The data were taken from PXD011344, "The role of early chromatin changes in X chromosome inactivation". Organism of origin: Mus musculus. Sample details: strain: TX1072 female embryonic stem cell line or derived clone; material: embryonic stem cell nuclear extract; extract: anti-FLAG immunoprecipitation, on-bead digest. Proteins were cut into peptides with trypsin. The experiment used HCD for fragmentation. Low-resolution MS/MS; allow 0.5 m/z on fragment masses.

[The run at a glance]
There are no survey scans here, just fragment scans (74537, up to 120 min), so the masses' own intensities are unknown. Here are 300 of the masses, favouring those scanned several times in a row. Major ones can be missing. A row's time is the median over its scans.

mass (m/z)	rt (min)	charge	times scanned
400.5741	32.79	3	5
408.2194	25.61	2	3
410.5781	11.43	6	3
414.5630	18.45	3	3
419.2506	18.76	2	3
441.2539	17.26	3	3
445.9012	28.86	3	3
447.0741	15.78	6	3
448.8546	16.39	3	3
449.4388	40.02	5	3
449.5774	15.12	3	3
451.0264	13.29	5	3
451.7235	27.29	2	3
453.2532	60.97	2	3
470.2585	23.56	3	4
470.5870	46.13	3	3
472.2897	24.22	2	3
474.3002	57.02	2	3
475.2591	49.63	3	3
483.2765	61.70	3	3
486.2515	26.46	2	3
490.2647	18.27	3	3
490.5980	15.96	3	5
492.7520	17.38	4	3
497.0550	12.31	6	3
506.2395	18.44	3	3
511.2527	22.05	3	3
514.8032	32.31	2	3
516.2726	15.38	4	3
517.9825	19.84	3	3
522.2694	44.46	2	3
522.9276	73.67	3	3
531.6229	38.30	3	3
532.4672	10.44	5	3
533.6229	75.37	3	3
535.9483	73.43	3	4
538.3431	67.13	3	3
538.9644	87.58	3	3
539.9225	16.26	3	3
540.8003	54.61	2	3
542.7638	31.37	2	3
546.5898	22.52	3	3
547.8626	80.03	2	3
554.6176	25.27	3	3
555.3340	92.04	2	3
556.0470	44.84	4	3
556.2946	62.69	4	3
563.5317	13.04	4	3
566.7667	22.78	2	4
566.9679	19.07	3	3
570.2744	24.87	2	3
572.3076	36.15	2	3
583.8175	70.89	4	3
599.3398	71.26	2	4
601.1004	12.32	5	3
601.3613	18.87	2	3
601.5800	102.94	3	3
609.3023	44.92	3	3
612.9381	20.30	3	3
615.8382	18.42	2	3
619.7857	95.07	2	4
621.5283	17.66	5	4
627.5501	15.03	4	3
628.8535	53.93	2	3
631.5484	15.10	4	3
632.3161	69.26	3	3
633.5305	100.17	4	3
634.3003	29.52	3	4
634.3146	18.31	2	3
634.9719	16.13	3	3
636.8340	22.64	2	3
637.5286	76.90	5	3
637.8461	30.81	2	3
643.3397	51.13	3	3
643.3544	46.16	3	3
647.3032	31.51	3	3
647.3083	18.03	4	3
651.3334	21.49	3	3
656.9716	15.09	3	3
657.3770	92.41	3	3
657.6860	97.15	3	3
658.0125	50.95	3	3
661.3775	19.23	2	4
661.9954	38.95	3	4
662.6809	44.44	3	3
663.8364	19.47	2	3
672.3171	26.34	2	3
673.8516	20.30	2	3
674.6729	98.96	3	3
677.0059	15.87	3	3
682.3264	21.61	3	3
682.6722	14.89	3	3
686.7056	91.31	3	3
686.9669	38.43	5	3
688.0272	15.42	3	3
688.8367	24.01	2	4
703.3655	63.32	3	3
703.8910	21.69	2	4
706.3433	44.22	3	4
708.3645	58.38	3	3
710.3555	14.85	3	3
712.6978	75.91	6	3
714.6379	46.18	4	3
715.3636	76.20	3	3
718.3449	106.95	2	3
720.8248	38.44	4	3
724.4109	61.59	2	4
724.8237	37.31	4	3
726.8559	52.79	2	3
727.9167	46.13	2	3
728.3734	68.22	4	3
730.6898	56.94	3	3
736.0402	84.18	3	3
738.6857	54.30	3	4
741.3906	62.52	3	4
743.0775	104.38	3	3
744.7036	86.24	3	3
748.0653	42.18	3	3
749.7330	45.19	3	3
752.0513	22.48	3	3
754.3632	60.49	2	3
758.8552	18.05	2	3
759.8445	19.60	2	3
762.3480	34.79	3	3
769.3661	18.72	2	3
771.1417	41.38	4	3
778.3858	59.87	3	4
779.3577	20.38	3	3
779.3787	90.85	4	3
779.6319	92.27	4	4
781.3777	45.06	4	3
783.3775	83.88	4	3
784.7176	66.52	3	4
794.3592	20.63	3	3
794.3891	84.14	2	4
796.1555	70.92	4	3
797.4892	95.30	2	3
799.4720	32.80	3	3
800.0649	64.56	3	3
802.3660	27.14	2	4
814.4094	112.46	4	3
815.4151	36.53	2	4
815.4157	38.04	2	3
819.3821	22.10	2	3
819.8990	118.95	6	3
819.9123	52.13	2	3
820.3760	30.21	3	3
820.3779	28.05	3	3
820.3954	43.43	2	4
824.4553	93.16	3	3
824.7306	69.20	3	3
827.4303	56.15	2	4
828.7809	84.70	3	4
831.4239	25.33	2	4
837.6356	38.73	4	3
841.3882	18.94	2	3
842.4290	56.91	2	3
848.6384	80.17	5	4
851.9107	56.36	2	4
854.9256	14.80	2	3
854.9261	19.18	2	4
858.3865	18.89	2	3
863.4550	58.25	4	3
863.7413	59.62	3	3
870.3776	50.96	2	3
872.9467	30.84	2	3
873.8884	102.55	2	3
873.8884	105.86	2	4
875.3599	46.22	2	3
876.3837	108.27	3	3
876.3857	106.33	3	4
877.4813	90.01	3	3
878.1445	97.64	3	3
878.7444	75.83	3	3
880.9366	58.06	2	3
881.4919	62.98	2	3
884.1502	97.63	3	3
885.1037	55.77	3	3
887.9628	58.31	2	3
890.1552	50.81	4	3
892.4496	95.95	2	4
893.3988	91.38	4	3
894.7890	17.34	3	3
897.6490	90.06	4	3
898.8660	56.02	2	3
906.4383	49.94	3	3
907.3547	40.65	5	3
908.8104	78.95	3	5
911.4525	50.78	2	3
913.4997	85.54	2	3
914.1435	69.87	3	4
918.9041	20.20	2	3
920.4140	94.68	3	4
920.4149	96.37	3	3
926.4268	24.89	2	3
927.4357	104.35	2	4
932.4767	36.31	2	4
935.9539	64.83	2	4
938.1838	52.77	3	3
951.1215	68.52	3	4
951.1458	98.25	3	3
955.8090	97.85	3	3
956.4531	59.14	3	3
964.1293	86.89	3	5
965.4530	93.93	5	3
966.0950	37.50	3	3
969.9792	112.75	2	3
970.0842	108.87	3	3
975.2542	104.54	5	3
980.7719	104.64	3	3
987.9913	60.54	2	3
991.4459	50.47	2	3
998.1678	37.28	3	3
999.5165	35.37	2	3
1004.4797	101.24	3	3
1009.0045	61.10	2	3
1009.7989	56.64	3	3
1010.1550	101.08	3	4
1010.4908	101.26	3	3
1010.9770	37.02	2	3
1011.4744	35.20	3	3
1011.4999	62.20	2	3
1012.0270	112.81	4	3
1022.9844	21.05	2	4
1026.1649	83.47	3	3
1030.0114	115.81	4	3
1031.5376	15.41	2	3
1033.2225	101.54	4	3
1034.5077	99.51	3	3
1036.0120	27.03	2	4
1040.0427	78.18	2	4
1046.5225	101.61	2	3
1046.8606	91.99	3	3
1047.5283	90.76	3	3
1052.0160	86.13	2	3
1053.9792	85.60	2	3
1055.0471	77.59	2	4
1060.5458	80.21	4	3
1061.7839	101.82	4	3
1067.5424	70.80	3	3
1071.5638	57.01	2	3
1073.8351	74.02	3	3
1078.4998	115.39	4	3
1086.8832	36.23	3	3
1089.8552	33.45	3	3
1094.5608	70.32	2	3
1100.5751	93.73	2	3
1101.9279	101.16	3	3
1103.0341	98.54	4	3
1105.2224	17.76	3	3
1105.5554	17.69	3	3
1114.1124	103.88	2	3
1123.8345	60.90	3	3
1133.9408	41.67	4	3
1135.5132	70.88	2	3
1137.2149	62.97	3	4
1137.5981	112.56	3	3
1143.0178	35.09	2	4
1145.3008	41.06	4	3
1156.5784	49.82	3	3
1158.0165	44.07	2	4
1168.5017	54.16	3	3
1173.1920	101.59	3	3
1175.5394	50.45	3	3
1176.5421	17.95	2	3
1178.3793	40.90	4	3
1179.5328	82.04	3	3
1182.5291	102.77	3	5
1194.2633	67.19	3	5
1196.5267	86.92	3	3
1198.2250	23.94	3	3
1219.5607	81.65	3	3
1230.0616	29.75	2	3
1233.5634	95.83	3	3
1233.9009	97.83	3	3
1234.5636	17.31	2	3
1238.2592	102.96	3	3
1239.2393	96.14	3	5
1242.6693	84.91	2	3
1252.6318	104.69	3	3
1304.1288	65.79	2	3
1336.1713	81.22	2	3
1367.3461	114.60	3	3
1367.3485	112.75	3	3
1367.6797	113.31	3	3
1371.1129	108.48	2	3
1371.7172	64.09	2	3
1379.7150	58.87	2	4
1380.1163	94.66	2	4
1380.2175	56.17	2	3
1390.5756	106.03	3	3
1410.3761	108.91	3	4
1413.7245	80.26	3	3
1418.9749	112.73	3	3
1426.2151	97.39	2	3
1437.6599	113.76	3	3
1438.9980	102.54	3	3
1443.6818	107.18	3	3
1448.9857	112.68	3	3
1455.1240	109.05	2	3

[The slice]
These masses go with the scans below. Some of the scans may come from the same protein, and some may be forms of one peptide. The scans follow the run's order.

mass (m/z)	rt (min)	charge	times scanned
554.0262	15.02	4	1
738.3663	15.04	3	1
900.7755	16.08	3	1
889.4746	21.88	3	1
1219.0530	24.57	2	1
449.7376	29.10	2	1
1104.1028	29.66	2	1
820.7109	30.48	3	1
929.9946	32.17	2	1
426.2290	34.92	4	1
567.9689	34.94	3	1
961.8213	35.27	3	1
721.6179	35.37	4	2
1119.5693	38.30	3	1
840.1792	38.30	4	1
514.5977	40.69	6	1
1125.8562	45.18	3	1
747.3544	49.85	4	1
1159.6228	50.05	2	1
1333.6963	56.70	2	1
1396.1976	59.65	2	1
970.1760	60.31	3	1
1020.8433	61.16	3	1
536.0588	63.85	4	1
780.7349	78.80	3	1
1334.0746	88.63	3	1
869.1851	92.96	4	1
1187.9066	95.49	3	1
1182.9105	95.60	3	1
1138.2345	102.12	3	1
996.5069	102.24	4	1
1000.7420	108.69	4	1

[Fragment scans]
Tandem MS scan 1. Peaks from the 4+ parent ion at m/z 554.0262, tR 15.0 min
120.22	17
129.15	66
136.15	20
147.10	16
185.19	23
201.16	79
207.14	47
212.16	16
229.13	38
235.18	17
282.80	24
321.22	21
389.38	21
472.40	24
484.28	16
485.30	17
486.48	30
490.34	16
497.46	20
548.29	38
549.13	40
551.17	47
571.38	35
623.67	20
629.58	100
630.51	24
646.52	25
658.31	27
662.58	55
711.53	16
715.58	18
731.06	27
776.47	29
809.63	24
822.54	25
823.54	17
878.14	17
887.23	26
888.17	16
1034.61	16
Rank 1: DLVLESKQEHEEPDGGFRK
Estimated confidence: probable
Lower-ranked matches: -
Peak assignments:
- y16+++, 629.58
- a2, 201.16
- y1-H2O, 129.15
- y17+++, 662.58
- b2, 229.13
- y7, 776.47
- y15++, 887.23
- y14++, 822.54
- y5++, 282.80
- y15-H2O++, 878.14
- imm(F), 120.22
- y1, 147.10
- y4-NH3, 490.34

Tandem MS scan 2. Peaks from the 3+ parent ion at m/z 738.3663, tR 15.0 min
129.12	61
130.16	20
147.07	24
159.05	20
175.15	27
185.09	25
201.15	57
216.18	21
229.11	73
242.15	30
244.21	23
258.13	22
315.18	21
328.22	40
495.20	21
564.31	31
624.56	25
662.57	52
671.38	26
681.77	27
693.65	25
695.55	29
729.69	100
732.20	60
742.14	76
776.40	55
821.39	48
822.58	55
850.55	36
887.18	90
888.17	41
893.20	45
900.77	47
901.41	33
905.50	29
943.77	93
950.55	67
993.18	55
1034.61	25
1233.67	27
The same neutral mass as scan 1, in a different charge state and at about the same time. Recurring here: that scan's b2, y1, y7, y14++, y15++ and y17+++.
Rank 1: DLVLESKQEHEEPDGGFRK
Estimated confidence: confident
Lower-ranked matches: -
Peak assignments:
- y16++, 943.77
- y15++, 887.18
- b2, 229.11
- y1-H2O, 129.12
- a2, 201.15
- y7, 776.40
- y17++, 993.18
- y14++, 822.58
- y17+++, 662.57
- b3, 328.22
- y5, 564.31
- y8, 905.50
- y1, 147.07

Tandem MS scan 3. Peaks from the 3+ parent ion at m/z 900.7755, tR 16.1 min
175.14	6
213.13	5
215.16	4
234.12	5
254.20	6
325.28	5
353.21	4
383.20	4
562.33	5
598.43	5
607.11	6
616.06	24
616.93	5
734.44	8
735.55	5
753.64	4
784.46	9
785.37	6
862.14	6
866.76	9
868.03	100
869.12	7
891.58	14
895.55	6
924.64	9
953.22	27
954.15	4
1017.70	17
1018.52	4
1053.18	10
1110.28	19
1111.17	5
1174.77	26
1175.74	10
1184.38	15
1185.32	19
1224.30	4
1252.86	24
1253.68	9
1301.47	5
Rank 1: VPGVENAEGPAQREAPEGQGQGPQAAR
Estimated confidence: confident
Lower-ranked matches: -
Peak assignments:
- y26+++, 868.03
- y19++, 953.22
- y23++, 1174.77
- y25++, 1252.86
- y22++, 1110.28
- y20++, 1017.70
- y21++, 1053.18
- y8, 784.46
- b17++, 866.76
- y18++, 924.64
- y1, 175.14
- b3, 254.20
- y26++, 1301.47
- y12++, 598.43
- a4, 325.28
- b15++, 753.64
- y24++, 1224.30
- b4, 353.21

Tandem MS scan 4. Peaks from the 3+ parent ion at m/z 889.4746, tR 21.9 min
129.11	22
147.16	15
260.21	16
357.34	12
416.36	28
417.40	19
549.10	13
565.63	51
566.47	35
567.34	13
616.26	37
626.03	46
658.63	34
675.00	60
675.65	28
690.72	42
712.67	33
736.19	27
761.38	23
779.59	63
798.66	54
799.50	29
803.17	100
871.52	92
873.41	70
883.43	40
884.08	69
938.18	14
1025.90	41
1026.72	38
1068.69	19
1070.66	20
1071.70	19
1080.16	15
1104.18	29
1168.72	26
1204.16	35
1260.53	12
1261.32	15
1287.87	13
Rank 1: RSEKDVKPRPADTDHAAFIAEALK with an M+1 precursor
Estimated confidence: probable
Lower-ranked matches: -
Peak assignments:
- b22+++, 803.17
- b18+++, 675.00
- b14++, 798.66
- b17+++, 626.03
- b12++, 690.72
- y19++, 1025.90
- p-H2O+++, 883.43
- b5, 616.26
- b19+++, 712.67
- b20+++, 736.19
- a1 or y1-H2O, 129.11
- y10, 1070.66
- y2, 260.21
- y1, 147.16
- b17++, 938.18
- b9++, 549.10
- b23++, 1260.53

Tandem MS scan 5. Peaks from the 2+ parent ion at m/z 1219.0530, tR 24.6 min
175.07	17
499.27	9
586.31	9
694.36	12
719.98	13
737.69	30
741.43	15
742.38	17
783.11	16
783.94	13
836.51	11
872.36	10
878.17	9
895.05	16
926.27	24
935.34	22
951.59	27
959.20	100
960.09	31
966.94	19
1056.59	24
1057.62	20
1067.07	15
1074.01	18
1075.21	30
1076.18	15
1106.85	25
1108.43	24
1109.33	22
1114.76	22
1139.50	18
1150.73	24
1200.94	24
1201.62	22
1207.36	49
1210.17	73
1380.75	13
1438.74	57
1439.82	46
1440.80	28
Rank 1: HSGGHFAAAVQAMDCETHSPQVR with an M+1 precursor
Estimated confidence: probable
Lower-ranked matches: -
Peak assignments:
- y21++, 1106.85
- y9, 1056.59
- b10, 935.34
- y9 isotope, 1057.62
- b15++ or y13-H2O++, 742.38
- y1, 175.07
- b14, 1380.75
- b7, 694.36
- b9 or y15++, 836.51
- y16++, 872.36
- y4, 499.27
- y5, 586.31

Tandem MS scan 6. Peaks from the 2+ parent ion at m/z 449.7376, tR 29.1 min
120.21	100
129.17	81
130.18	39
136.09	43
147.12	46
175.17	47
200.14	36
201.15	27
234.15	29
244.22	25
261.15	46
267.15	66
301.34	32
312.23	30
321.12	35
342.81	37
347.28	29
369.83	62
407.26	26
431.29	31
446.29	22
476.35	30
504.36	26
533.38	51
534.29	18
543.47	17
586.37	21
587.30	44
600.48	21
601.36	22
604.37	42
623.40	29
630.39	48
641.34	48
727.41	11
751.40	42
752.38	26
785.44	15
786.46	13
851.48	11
Rank 1: FFQELSK
Estimated confidence: confident
Lower-ranked matches: -
Peak assignments:
- y1-H2O, 129.17
- a2, 267.15
- y1, 147.12
- y5, 604.37
- y6, 751.40
- y4, 476.35
- y2, 234.15
- y3, 347.28
- y5-H2O, 586.37

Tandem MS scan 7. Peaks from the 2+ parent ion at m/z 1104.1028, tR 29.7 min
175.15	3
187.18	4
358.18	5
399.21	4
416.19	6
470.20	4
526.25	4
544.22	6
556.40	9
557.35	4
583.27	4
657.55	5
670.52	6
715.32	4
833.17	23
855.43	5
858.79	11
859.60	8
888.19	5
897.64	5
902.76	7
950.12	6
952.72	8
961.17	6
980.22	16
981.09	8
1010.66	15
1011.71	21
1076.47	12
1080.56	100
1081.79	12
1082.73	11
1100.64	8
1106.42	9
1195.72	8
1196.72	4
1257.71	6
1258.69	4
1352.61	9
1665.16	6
Rank 1: SVTQQPGSEVIAPQKTPAQLK
Estimated confidence: probable
Lower-ranked matches: -
Peak assignments:
- y9, 1010.66
- y5, 556.40
- a7, 670.52
- b5, 544.22
- b4, 416.19
- y6, 657.55
- b9-NH3, 897.64
- y5 isotope, 557.35
- b5-H2O, 526.25
- b4-NH3, 399.21
- b2, 187.18

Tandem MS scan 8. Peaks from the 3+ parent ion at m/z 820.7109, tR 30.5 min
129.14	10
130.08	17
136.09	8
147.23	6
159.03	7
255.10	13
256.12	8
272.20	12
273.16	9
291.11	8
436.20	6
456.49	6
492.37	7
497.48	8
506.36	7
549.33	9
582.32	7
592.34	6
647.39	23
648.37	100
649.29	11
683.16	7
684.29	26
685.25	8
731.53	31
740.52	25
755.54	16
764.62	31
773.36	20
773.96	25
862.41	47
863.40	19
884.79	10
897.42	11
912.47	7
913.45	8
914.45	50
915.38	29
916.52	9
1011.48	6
Rank 1: not identified

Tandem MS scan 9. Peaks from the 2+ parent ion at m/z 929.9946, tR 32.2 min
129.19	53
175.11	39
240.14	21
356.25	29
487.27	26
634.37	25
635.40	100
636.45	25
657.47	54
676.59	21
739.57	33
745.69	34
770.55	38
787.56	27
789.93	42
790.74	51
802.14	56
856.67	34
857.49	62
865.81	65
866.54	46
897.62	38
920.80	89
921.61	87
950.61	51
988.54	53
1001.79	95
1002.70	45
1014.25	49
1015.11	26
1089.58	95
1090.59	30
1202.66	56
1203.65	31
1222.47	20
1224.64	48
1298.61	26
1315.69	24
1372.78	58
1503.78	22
Rank 1: KQVMGLITHTDSPYIR
Estimated confidence: confident
Lower-ranked matches: -
Peak assignments:
- y5, 635.40
- y9, 1089.58
- p-H2O++, 920.80
- y12, 1372.78
- y14++, 802.14
- y10, 1202.66
- b6, 657.47
- y8, 988.54
- b11, 1224.64
- y1, 175.11
- b7, 770.55
- y10 isotope, 1203.65
- y9 isotope, 1090.59
- b3, 356.25
- b4, 487.27
- y5 isotope, 636.45
- y11, 1315.69
- y13, 1503.78
- b2-NH3, 240.14

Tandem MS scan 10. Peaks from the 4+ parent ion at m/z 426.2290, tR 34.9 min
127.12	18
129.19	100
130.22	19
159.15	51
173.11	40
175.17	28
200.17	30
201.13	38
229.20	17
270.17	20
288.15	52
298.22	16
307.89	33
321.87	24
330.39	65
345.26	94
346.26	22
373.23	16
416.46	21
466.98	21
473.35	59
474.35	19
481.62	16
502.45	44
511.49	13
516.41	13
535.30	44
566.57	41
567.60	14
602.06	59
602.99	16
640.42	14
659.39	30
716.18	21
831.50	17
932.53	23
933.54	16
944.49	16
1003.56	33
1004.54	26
Rank 1: VGDDIAKATGDWKGLR
Estimated confidence: confident
Lower-ranked matches: -
Peak assignments:
- a2, 129.19
- y3, 345.26
- y5++, 330.39
- y4, 473.35
- y11++, 602.06
- y2, 288.15
- imm(W), 159.15
- y15+++, 535.30
- y9++, 502.45
- y10++, 566.57
- y3++, 173.11
- y9, 1003.56
- y5, 659.39
- y1, 175.17
- y9 isotope, 1004.54
- y8, 932.53
- y7++, 416.46
- y8++, 466.98
- y13++, 716.18
- y2-H2O, 270.17
- y4 isotope, 474.35
- y7, 831.50
- y8 isotope, 933.54

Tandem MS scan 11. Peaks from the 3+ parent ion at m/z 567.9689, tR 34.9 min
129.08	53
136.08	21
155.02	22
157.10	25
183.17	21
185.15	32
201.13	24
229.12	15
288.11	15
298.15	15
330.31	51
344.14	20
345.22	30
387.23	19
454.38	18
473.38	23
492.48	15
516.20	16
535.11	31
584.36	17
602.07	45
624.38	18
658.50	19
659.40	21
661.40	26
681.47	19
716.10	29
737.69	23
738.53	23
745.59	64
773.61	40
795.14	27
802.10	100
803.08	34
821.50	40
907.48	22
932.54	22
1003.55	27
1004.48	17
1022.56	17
Same neutral mass as scan 10, at another charge and at about the same time. Shared peaks include scan 10's y4, y5, y5++, y8, y9, y11++, y13++ and y15+++.
Rank 1: VGDDIAKATGDWKGLR
Estimated confidence: confident
Lower-ranked matches: -
Peak assignments:
- y15++, 802.10
- a2, 129.08
- y5++, 330.31
- y11++, 602.07
- y14++, 773.61
- y15+++, 535.11
- y3, 345.22
- y13++, 716.10
- y9, 1003.55
- b2, 157.10
- y4, 473.38
- y8, 932.54
- y5, 659.40
- b4, 387.23
- y12++, 658.50
- y9 isotope, 1004.48
- y14+++, 516.20
- y2, 288.11

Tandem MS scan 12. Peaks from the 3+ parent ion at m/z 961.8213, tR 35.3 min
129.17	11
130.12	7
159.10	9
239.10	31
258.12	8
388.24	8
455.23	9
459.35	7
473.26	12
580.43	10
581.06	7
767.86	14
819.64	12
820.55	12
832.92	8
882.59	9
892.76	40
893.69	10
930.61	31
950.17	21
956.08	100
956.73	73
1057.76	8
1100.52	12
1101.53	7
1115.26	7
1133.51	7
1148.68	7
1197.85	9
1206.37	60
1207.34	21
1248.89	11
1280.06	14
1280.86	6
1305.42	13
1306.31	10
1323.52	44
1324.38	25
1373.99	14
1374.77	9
Rank 1: HTSFPSLSQDKPSPERTLASEEALQK
Estimated confidence: confident
Lower-ranked matches: -
Peak assignments:
- p-H2O+++, 956.08
- y22++, 1206.37
- y24++, 1323.52
- y16++, 892.76
- b2, 239.10
- y17++, 950.17
- y25++, 1373.99
- y23++, 1280.06
- b24++, 1305.42
- b4, 473.26
- b10, 1100.52
- y15-H2O++ or b15++, 819.64
- y1-H2O, 129.17
- b23++, 1248.89
- y24+++, 882.59
- b4-H2O, 455.23
- b23+++, 832.92
- y3, 388.24
- y19++, 1057.76
- y2-NH3, 258.12
- b10 isotope, 1101.53
- y4, 459.35

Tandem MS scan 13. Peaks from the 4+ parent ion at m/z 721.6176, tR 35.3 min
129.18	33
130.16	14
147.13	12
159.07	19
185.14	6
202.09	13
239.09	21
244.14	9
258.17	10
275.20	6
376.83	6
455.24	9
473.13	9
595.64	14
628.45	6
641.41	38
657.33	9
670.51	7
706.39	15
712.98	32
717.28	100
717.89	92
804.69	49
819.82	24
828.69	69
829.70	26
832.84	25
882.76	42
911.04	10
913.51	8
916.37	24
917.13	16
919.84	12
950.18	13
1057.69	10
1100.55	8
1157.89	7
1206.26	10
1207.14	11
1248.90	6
The same neutral mass as scan 12, in a different charge state and at about the same time. The peaks in common include scan 12's b4, b10, b23++, b23+++, y17++, y19++, y22++ and y24+++.
Rank 1: HTSFPSLSQDKPSPERTLASEEALQK
Estimated confidence: confident
Lower-ranked matches: -
Peak assignments:
- y6, 717.28
- y15++, 828.69
- y22+++ or y7, 804.69
- y24+++, 882.76
- y1-H2O, 129.18
- b23+++, 832.84
- y25+++, 916.37
- b2, 239.09
- y16+++, 595.64
- y17++, 950.18
- y1, 147.13
- y2-NH3, 258.17
- y22++, 1206.26
- y19++, 1057.69
- b4, 473.13
- b6, 657.33
- b4-H2O, 455.24
- b25+++, 913.51
- b10, 1100.55
- y21++, 1157.89
- y2, 275.20
- b7-H2O++, 376.83
- b23++, 1248.90

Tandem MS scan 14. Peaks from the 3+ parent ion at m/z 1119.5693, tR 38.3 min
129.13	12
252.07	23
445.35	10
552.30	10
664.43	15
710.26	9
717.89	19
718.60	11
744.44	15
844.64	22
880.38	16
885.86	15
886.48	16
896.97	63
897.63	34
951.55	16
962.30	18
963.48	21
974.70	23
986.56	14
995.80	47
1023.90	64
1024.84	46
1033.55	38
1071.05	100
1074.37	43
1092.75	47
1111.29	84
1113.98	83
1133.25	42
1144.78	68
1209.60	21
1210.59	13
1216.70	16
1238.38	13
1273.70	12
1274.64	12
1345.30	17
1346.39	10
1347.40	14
Rank 1: HNSQGETERGIPKPESEATSEPALFGPHILK
Estimated confidence: probable
Lower-ranked matches: -
Peak assignments:
- b30+++, 1071.05
- p-H2O+++, 1113.98
- y9, 995.80
- y10, 1092.75
- y30+++ or y20++, 1074.37
- b21++, 1133.25
- b29+++, 1033.55
- b18++, 974.70
- b2, 252.07
- b11, 1209.60
- b13++, 717.89
- y18++, 962.30
- y6, 664.43
- b25++, 1347.40
- b11 isotope, 1210.59
- b24++, 1273.70
- y1-H2O, 129.13

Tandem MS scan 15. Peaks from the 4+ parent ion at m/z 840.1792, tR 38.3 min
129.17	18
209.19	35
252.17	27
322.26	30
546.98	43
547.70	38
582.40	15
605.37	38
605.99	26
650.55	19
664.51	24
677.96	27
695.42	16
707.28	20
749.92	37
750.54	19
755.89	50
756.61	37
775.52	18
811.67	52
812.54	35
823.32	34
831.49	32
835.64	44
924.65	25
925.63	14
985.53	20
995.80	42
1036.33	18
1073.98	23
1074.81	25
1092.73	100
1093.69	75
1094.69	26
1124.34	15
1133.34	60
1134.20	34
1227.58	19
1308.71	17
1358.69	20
Rank 1: HNSQGETERGIPKPESEATSEPALFGPHILK with an M+1 precursor
Estimated confidence: probable
Lower-ranked matches: -
Peak assignments:
- y10, 1092.73
- y10 isotope, 1093.69
- b21++, 1133.34
- y7, 811.67
- b21+++, 755.89
- p-H2O++++, 835.64
- y10++, 546.98
- y9 or b28+++, 995.80
- b11++, 605.37
- y7 isotope, 812.54
- b3-NH3, 322.26
- b2, 252.17
- y20++, 1074.81
- y8, 924.65
- y6, 664.51
- y30+++, 1073.98
- y29+++, 1036.33
- y1-H2O, 129.17
- y12, 1308.71
- b21-H2O++, 1124.34
- y8 isotope, 925.63

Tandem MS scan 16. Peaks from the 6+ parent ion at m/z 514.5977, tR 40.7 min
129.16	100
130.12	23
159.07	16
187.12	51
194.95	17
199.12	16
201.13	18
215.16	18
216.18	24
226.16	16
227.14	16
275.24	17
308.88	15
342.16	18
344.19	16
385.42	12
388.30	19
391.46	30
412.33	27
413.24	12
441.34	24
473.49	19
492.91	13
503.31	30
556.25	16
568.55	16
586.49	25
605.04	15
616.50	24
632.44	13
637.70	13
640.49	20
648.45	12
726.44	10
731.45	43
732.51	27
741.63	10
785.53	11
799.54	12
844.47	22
Rank 1: LSYFEPIDITAEEEQEEVESLKSIRK
Estimated confidence: unlikely
Lower-ranked matches: -
Peak assignments:
- y1-H2O, 129.16
- y4, 503.31
- b5, 640.49
- b2, 201.13
- y6-H2O, 726.44

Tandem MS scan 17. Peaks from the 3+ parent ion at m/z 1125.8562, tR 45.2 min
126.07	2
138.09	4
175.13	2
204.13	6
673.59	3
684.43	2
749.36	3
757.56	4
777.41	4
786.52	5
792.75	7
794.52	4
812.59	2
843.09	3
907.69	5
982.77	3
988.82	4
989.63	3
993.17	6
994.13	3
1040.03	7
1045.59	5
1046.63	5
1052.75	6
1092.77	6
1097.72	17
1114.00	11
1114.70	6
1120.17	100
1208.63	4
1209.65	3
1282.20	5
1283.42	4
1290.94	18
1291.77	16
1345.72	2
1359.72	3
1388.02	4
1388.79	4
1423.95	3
Rank 1: QETGIAGHPTYQFSANTGPAHYMTEGHLAMR with an M+2 precursor
Estimated confidence: possible
Lower-ranked matches: QETGIAGHPTYQFSAN[Deamidated]TGPAHYMTEGHLAMR with an M+1 precursor (unlikely)
The 1 Da shift has two readings: isotope or deamidation.
Peak assignments for the leading candidate:
- y23++, 1290.94
- y9, 1045.59
- y25++, 1388.02
- y13++, 757.56
- b8, 794.52
- y10, 1208.63
- y10 isotope, 1209.65
- b16-H2O++, 843.09
- y11++, 673.59
- y6, 684.43
- y1, 175.13

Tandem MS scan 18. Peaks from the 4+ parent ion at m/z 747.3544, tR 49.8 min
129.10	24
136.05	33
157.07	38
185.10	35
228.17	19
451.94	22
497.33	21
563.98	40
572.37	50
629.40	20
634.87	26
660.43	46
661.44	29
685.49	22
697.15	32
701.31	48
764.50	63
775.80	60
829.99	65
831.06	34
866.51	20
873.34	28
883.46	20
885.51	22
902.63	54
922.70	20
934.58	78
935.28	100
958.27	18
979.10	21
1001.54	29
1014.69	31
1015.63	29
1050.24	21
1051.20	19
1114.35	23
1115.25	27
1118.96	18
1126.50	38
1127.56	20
Rank 1: LAPSFSFHAAGLQMAAQMPHSHQYSDR with an M+1 precursor
Estimated confidence: probable
Lower-ranked matches: -
Peak assignments:
- y25+++, 934.58
- y14++, 829.99
- y13++, 764.50
- y9++, 563.98
- y9, 1126.50
- a2 or y1-H2O, 157.07
- b2, 185.10
- imm(Y), 136.05
- y18++, 1014.69
- a10, 1001.54
- y23+++, 873.34
- y17++ or b19++, 979.10
- y19++, 1050.24
- y9 isotope, 1127.56
- y10++, 629.40
- y26+++ or b9, 958.27
- y20++, 1118.96

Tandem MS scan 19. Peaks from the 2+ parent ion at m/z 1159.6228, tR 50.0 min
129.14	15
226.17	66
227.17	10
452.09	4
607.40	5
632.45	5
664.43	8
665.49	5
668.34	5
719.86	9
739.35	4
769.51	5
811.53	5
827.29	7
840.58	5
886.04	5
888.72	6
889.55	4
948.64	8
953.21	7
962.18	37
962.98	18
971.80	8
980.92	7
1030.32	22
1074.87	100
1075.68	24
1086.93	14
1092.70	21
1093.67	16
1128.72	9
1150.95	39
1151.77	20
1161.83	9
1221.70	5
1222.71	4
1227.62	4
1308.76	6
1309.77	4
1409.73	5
Compared with scan 14, this peptide measures about 1038.46 Da lighter. Recurring here: scan 14's y6, y10 and y18++.
Rank 1: GIPKPESEATSEPALFGPHILK
Estimated confidence: confident
Lower-ranked matches: -
Peak assignments:
- y20++, 1074.87
- p-H2O++, 1150.95
- y18++, 962.18
- b20++, 1030.32
- y10, 1092.70
- y10 isotope, 1093.67
- y1-H2O, 129.14
- b21++, 1086.93
- y6, 664.43
- y18-H2O++, 953.21
- y12, 1308.76
- y13, 1409.73
- y5, 607.40
- y11, 1221.70
- y7, 811.53
- y12 isotope, 1309.77
- y11 isotope, 1222.71

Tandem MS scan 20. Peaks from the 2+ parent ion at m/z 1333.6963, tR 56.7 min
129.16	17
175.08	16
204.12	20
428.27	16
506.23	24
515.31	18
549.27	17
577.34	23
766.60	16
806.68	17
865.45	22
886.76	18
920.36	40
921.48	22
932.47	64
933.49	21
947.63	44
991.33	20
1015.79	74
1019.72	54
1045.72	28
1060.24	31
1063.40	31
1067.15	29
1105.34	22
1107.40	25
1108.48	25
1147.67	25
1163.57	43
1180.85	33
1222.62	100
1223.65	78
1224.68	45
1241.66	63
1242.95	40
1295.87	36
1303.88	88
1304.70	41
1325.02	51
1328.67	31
Rank 1: ALNGVSSPVSSNPKSPVLPEEAPFSR
Estimated confidence: probable
Lower-ranked matches: -
Peak assignments:
- y8, 932.47
- y11, 1241.66
- y19++, 1019.72
- p-H2O++, 1325.02
- y12, 1328.67
- y20++, 1063.40
- b21++ or y9, 1045.72
- y4, 506.23
- y5, 577.34
- y8 isotope, 933.49
- y1, 175.08

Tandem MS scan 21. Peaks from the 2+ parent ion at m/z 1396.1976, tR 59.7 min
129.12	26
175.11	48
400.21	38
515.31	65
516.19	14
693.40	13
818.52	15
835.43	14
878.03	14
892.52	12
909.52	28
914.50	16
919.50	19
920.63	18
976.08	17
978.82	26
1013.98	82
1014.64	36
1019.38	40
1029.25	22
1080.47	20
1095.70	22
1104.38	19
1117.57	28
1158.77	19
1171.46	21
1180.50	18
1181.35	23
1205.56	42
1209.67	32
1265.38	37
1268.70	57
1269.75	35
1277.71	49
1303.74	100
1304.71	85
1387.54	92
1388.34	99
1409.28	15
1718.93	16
Rank 1: not identified

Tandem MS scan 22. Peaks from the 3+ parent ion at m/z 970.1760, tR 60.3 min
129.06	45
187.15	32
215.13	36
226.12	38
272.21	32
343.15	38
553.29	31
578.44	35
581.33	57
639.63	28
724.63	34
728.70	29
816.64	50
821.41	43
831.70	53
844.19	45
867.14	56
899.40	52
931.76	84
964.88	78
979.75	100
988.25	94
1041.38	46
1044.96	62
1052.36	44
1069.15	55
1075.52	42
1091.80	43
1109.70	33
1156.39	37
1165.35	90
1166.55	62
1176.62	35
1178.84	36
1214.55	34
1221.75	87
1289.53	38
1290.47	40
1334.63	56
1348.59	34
Rank 1: TLATGHPKKPDMPNMLEILKDMNSVK
Estimated confidence: probable
Lower-ranked matches: -
Peak assignments:
- b18++ or y17++, 988.25
- b17++, 931.76
- b19++, 1044.96
- b6, 581.33
- b16++, 867.14
- y14++, 816.64
- y1-H2O, 129.06
- y18++, 1052.36
- y7, 821.41
- y11, 1289.53
- b2, 215.13
- y5, 578.44
- y10, 1176.62
- a2, 187.15
- b12++, 639.63

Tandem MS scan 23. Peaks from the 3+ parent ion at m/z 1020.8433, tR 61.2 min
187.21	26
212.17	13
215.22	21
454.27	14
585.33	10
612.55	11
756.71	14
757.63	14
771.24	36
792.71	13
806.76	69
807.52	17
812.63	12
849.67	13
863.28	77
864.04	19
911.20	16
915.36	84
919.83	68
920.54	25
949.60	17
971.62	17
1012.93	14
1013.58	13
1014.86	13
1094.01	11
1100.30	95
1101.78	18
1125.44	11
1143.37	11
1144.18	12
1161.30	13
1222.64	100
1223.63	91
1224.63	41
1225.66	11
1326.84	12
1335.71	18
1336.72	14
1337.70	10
Rank 1: TLASQDDKPLN[Deamidated]YGHALLPGEGAAMAEYVK
Estimated confidence: possible
Lower-ranked matches: TLASQDDKPLNYGHALLPGEGAAMAEYVK with an M+1 precursor (unlikely); TLASQ[Deamidated]DDKPLNYGHALLPGEGAAMAEYVK (unlikely)
Peak assignments for the leading candidate:
- y12, 1222.64
- y12 isotope, 1223.63
- b16++, 863.28
- b15++, 806.76
- b17++, 919.83
- b14++, 771.24
- a2 or b4++, 187.21
- b2, 215.22
- y13, 1335.71
- y21++, 1101.78
- y27+++, 949.60
- b17-H2O++, 911.20
- y13 isotope, 1336.72
- p-H2O+++, 1014.86
- b23++, 1161.30
- b26++, 1326.84
- y11, 1125.44

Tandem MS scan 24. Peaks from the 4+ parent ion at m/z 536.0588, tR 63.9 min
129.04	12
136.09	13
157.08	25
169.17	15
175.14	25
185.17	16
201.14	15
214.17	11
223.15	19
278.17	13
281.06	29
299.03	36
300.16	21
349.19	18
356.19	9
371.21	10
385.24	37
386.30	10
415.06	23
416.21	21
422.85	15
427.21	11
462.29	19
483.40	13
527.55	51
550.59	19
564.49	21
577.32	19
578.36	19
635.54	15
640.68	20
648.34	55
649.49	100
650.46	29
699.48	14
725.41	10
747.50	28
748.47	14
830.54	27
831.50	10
Rank 1: EASFKRPVVILGPVADIAMK
Estimated confidence: probable
Lower-ranked matches: -
Peak assignments:
- b12++, 649.49
- y6, 648.34
- y7 or b14++, 747.50
- y3++, 175.14
- y11++ or b10++, 564.49
- y5, 577.32
- y4, 462.29
- y3, 349.19
- y8++, 422.85
- b2, 201.14
- y2, 278.17

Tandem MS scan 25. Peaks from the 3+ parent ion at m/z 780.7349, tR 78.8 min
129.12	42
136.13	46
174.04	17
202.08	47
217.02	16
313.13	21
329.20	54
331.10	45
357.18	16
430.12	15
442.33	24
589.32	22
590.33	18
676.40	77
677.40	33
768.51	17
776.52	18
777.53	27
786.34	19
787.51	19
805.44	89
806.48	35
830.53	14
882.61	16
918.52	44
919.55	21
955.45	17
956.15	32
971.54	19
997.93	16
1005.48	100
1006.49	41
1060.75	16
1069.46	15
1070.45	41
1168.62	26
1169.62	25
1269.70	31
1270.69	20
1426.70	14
Rank 1: no reliable match

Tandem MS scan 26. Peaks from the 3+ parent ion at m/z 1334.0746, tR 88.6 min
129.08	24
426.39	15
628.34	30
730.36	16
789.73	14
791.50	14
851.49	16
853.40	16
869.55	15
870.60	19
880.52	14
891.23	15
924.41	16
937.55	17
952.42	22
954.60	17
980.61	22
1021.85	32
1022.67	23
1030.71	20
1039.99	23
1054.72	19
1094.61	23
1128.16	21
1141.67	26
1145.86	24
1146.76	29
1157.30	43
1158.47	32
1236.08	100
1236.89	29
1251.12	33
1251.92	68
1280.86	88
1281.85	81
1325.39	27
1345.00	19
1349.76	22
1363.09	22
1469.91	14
Rank 1: none found

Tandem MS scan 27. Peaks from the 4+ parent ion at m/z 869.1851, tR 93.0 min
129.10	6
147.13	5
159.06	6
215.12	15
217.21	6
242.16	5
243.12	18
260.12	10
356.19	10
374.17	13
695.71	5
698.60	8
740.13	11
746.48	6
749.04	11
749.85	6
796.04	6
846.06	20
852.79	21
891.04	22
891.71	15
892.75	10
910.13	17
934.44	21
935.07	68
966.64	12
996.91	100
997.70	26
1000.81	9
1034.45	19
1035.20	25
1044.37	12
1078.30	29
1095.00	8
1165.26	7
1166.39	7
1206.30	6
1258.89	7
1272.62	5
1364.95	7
Rank 1: ELMLWMDGINLQMDAQERPRDVSSADLVIK
Estimated confidence: probable
Lower-ranked matches: -
Peak assignments:
- y26+++, 996.91
- y28+++, 1078.30
- y24+++, 891.04
- y23+++, 852.79
- y25+++, 934.44
- b14++, 846.06
- y27+++, 1034.45
- b2, 243.12
- a2, 215.12
- b3, 374.17
- b3-H2O, 356.19
- y2, 260.12
- b23++, 1364.95
- y21+++, 796.04
- y1-H2O, 129.10
- imm(W), 159.06
- y2-H2O, 242.16
- y1, 147.13

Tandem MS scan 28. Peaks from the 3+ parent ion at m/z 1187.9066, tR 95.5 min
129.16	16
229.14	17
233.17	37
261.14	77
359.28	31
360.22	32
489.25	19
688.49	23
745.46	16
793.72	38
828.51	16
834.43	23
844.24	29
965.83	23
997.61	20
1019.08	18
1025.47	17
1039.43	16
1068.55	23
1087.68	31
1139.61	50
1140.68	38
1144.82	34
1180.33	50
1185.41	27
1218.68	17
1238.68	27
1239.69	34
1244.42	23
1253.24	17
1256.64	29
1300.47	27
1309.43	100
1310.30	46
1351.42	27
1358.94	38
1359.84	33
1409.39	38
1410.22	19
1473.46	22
Rank 1: unassigned

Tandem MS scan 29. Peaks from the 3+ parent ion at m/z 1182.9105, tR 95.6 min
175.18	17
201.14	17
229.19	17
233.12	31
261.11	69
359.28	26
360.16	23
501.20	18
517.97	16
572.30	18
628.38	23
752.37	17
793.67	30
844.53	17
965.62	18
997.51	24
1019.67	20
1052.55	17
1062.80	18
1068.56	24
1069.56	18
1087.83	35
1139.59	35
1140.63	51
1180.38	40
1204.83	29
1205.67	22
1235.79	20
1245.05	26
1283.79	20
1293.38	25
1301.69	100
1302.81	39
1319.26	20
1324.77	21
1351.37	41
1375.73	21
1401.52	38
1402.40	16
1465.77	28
Rank 1: FLVEQGATVNQADN[Deamidated]EGWTPLHVAASCGYLDIAR
Estimated confidence: possible
Lower-ranked matches: FLVEQGATVNQ[Deamidated]ADNEGWTPLHVAASCGYLDIAR (unlikely); FLVEQGATVN[Deamidated]QADNEGWTPLHVAASCGYLDIAR (unlikely)
These differ only in where the modification sits.
Peak assignments for the leading candidate:
- y24++, 1301.69
- b2, 261.11
- y25++, 1351.37
- y22++, 1180.38
- y26++, 1401.52
- y20++, 1087.83
- y11, 1139.59
- a2, 233.12
- y15++, 793.67
- b22++, 1204.83
- y28++, 1465.77
- y3, 359.28
- y23++, 1245.05
- y10, 1068.56
- y9, 997.51
- y13, 1375.73
- b25++, 1319.26
- y23-H2O++, 1235.79
- y10 isotope, 1069.56
- y18++, 965.62
- y2-NH3, 229.19
- y1, 175.18

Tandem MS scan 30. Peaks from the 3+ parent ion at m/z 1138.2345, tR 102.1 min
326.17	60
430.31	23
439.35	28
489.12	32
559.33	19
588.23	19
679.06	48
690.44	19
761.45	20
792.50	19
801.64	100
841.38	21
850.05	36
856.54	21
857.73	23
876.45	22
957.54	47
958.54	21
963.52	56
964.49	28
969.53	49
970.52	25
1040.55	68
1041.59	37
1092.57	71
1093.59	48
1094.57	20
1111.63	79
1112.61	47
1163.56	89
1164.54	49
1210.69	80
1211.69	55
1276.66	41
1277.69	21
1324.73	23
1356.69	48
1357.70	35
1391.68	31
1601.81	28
Rank 1: YLLSHGANIAAVNSDGDLPLDLAESDAMEGLLK
Estimated confidence: confident
Lower-ranked matches: -
Peak assignments:
- y15++, 801.64
- y11, 1163.56
- b12, 1210.69
- b11, 1111.63
- y10, 1092.57
- b10, 1040.55
- y9, 963.52
- b12 isotope, 1211.69
- b9, 969.53
- y11 isotope, 1164.54
- y10 isotope, 1093.59
- b11 isotope, 1112.61
- y12, 1276.66
- b10 isotope, 1041.59
- b17++, 850.05
- y13, 1391.68
- y9 isotope, 964.49
- y15, 1601.81
- b9 isotope, 970.52
- b13, 1324.73
- y16++, 857.73
- y4, 430.31
- y8, 876.45
- b8, 856.54
- b17-NH3++ or b17-H2O++, 841.38
- y12 isotope, 1277.69
- y7, 761.45
- y5, 559.33
- b16++, 792.50
- y6, 690.44

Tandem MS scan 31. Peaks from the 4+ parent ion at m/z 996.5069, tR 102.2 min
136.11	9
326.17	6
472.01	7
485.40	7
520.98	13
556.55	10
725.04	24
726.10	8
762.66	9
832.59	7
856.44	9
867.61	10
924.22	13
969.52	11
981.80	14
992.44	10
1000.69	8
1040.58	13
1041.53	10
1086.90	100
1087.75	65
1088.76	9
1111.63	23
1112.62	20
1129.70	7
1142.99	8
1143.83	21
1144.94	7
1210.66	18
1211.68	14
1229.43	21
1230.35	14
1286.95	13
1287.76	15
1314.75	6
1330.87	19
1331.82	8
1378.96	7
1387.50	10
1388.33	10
Against scan 30, this peptide measures about 570.32 Da heavier. Recurring here: scan 30's b8, b9, b10, b11 and b12. Moved by the same mass, divided by the ion's charge: that scan's y4 to 1000.69 (y9 here), y5 to 1129.70 (y10 here), y15++ to 1086.90 (y20++ here), y16++ to 1142.99 (y21++ here).
Rank 1: YLLSHGANIAAVNSDGDLPLDLAESDAMEGLLKAEITR
Estimated confidence: probable
Lower-ranked matches: -
Peak assignments:
- y20++, 1086.90
- y20+++, 725.04
- b11, 1111.63
- y23++, 1229.43
- b11 isotope, 1112.62
- b12, 1210.66
- y18++ or y28+++, 981.80
- b12 isotope, 1211.68
- b10++, 520.98
- b10, 1040.58
- y24++, 1286.95
- y17++, 924.22
- b9, 969.52
- b11++, 556.55
- y26++, 1387.50
- y16++, 867.61
- b10 isotope, 1041.53
- y21+++, 762.66
- b8, 856.44
- imm(Y), 136.11
- y21++, 1142.99
- y9, 1000.69
- b9++, 485.40
- y10, 1129.70
- y12-NH3, 1314.75

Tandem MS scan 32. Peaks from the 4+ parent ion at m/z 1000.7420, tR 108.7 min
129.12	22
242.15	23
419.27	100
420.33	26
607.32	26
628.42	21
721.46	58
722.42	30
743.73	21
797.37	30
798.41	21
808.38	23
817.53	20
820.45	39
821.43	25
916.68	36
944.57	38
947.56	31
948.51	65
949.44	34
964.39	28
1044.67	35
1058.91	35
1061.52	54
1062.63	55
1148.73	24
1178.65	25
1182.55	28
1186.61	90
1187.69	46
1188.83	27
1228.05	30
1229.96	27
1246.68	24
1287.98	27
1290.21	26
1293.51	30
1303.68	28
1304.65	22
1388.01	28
Rank 1: LAGGNDVGIFVSGVQAGSPADGQGIQEGDEILQVNGMPFR
Estimated confidence: probable
Lower-ranked matches: -
Peak assignments:
- y3, 419.27
- y8, 948.51
- y6, 721.46
- y9, 1061.52
- y7, 820.45
- b10, 944.57
- y19++, 1044.67
- y8 isotope, 949.44
- b9, 797.37
- y6 isotope, 722.42
- y25++, 1293.51
- y11, 1303.68
- y23++, 1229.96
- y3 isotope, 420.33
- y5, 607.32
- y7 isotope, 821.43
- b3, 242.15
- y11 isotope, 1304.65
- b16++, 743.73

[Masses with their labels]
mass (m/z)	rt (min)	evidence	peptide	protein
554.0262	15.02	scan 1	DLVLESKQEHEEPDGGFRK	Ppp1r12c
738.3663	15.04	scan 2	DLVLESKQEHEEPDGGFRK	Ppp1r12c
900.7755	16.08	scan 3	VPGVENAEGPAQREAPEGQGQGPQAAR	Ppp1r12c
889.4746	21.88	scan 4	RSEKDVKPRPADTDHAAFIAEALK with an M+1 precursor	Mtfr1
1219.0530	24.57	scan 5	HSGGHFAAAVQAMDCETHSPQVR with an M+1 precursor	Dyrk1a
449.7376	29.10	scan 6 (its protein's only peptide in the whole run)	FFQELSK	Scyl1 (rests on one peptide)
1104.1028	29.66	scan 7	SVTQQPGSEVIAPQKTPAQLK	Vars1
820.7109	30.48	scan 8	not assigned	-
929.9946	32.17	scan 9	KQVMGLITHTDSPYIR	Prpf38b
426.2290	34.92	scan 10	VGDDIAKATGDWKGLR	Rpl12
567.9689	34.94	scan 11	VGDDIAKATGDWKGLR	Rpl12
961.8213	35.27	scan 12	HTSFPSLSQDKPSPERTLASEEALQK	Mtfr1
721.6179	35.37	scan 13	HTSFPSLSQDKPSPERTLASEEALQK	Mtfr1
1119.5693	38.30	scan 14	HNSQGETERGIPKPESEATSEPALFGPHILK	Mtfr1
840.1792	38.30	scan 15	HNSQGETERGIPKPESEATSEPALFGPHILK with an M+1 precursor	Mtfr1
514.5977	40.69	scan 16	LSYFEPIDITAEEEQEEVESLKSIRK (only a guess)	-
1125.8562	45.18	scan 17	QETGIAGHPTYQFSANTGPAHYMTEGHLAMR with an M+2 precursor (uncertain)	Dyrk1a
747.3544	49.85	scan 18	LAPSFSFHAAGLQMAAQMPHSHQYSDR with an M+1 precursor	Dyrk1a
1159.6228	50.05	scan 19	GIPKPESEATSEPALFGPHILK	Mtfr1
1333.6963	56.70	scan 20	ALNGVSSPVSSNPKSPVLPEEAPFSR	Ppp1r12c
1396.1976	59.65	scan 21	not assigned	-
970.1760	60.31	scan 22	TLATGHPKKPDMPNMLEILKDMNSVK	Mtfr1
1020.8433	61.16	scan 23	TLASQDDKPLN[Deamidated]YGHALLPGEGAAMAEYVK (only a guess)	Nkap, if the peptide is right
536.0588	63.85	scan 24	EASFKRPVVILGPVADIAMK	Tjp3
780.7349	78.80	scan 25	not assigned	-
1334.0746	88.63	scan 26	not assigned	-
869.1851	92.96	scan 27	ELMLWMDGINLQMDAQERPRDVSSADLVIK	Sptbn2
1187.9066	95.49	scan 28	not assigned	-
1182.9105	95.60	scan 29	FLVEQGATVNQADN[Deamidated]EGWTPLHVAASCGYLDIAR (uncertain)	Ppp1r12c, if the peptide is right
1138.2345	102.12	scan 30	YLLSHGANIAAVNSDGDLPLDLAESDAMEGLLK	Ppp1r12c
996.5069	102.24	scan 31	YLLSHGANIAAVNSDGDLPLDLAESDAMEGLLKAEITR	Ppp1r12c
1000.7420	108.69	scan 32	LAGGNDVGIFVSGVQAGSPADGQGIQEGDEILQVNGMPFR	Tjp3

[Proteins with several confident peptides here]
- Scans 1, 2, 3, 20, 30 and 31: 5 peptides of Protein phosphatase 1 regulatory subunit 12C (Ppp1r12c, Q3UMT1). These scans cover residues 156-193, 397-422, 597-623 and 667-685 of its 782 residues. Scan 29 may belong here too.
- Scans 4, 12, 13, 14, 15, 19 and 22: 5 peptides of Mitochondrial fission regulator 1 (Mtfr1, Q99MB2). These scans cover residues 117-142, 222-247, 253-276 and 283-313 of its 328 residues.
- Scans 5, 17 and 18: 3 peptides of Dual specificity tyrosine-phosphorylation-regulated kinase 1A (Dyrk1a, Q61214). These scans cover residues 17-43, 537-559 and 710-740 of its 763 residues.
- Scans 24 and 32: 2 peptides of Tight junction protein ZO-3 (Tjp3, Q9QXY1). These scans cover residues 384-423 and 607-626 of its 905 residues.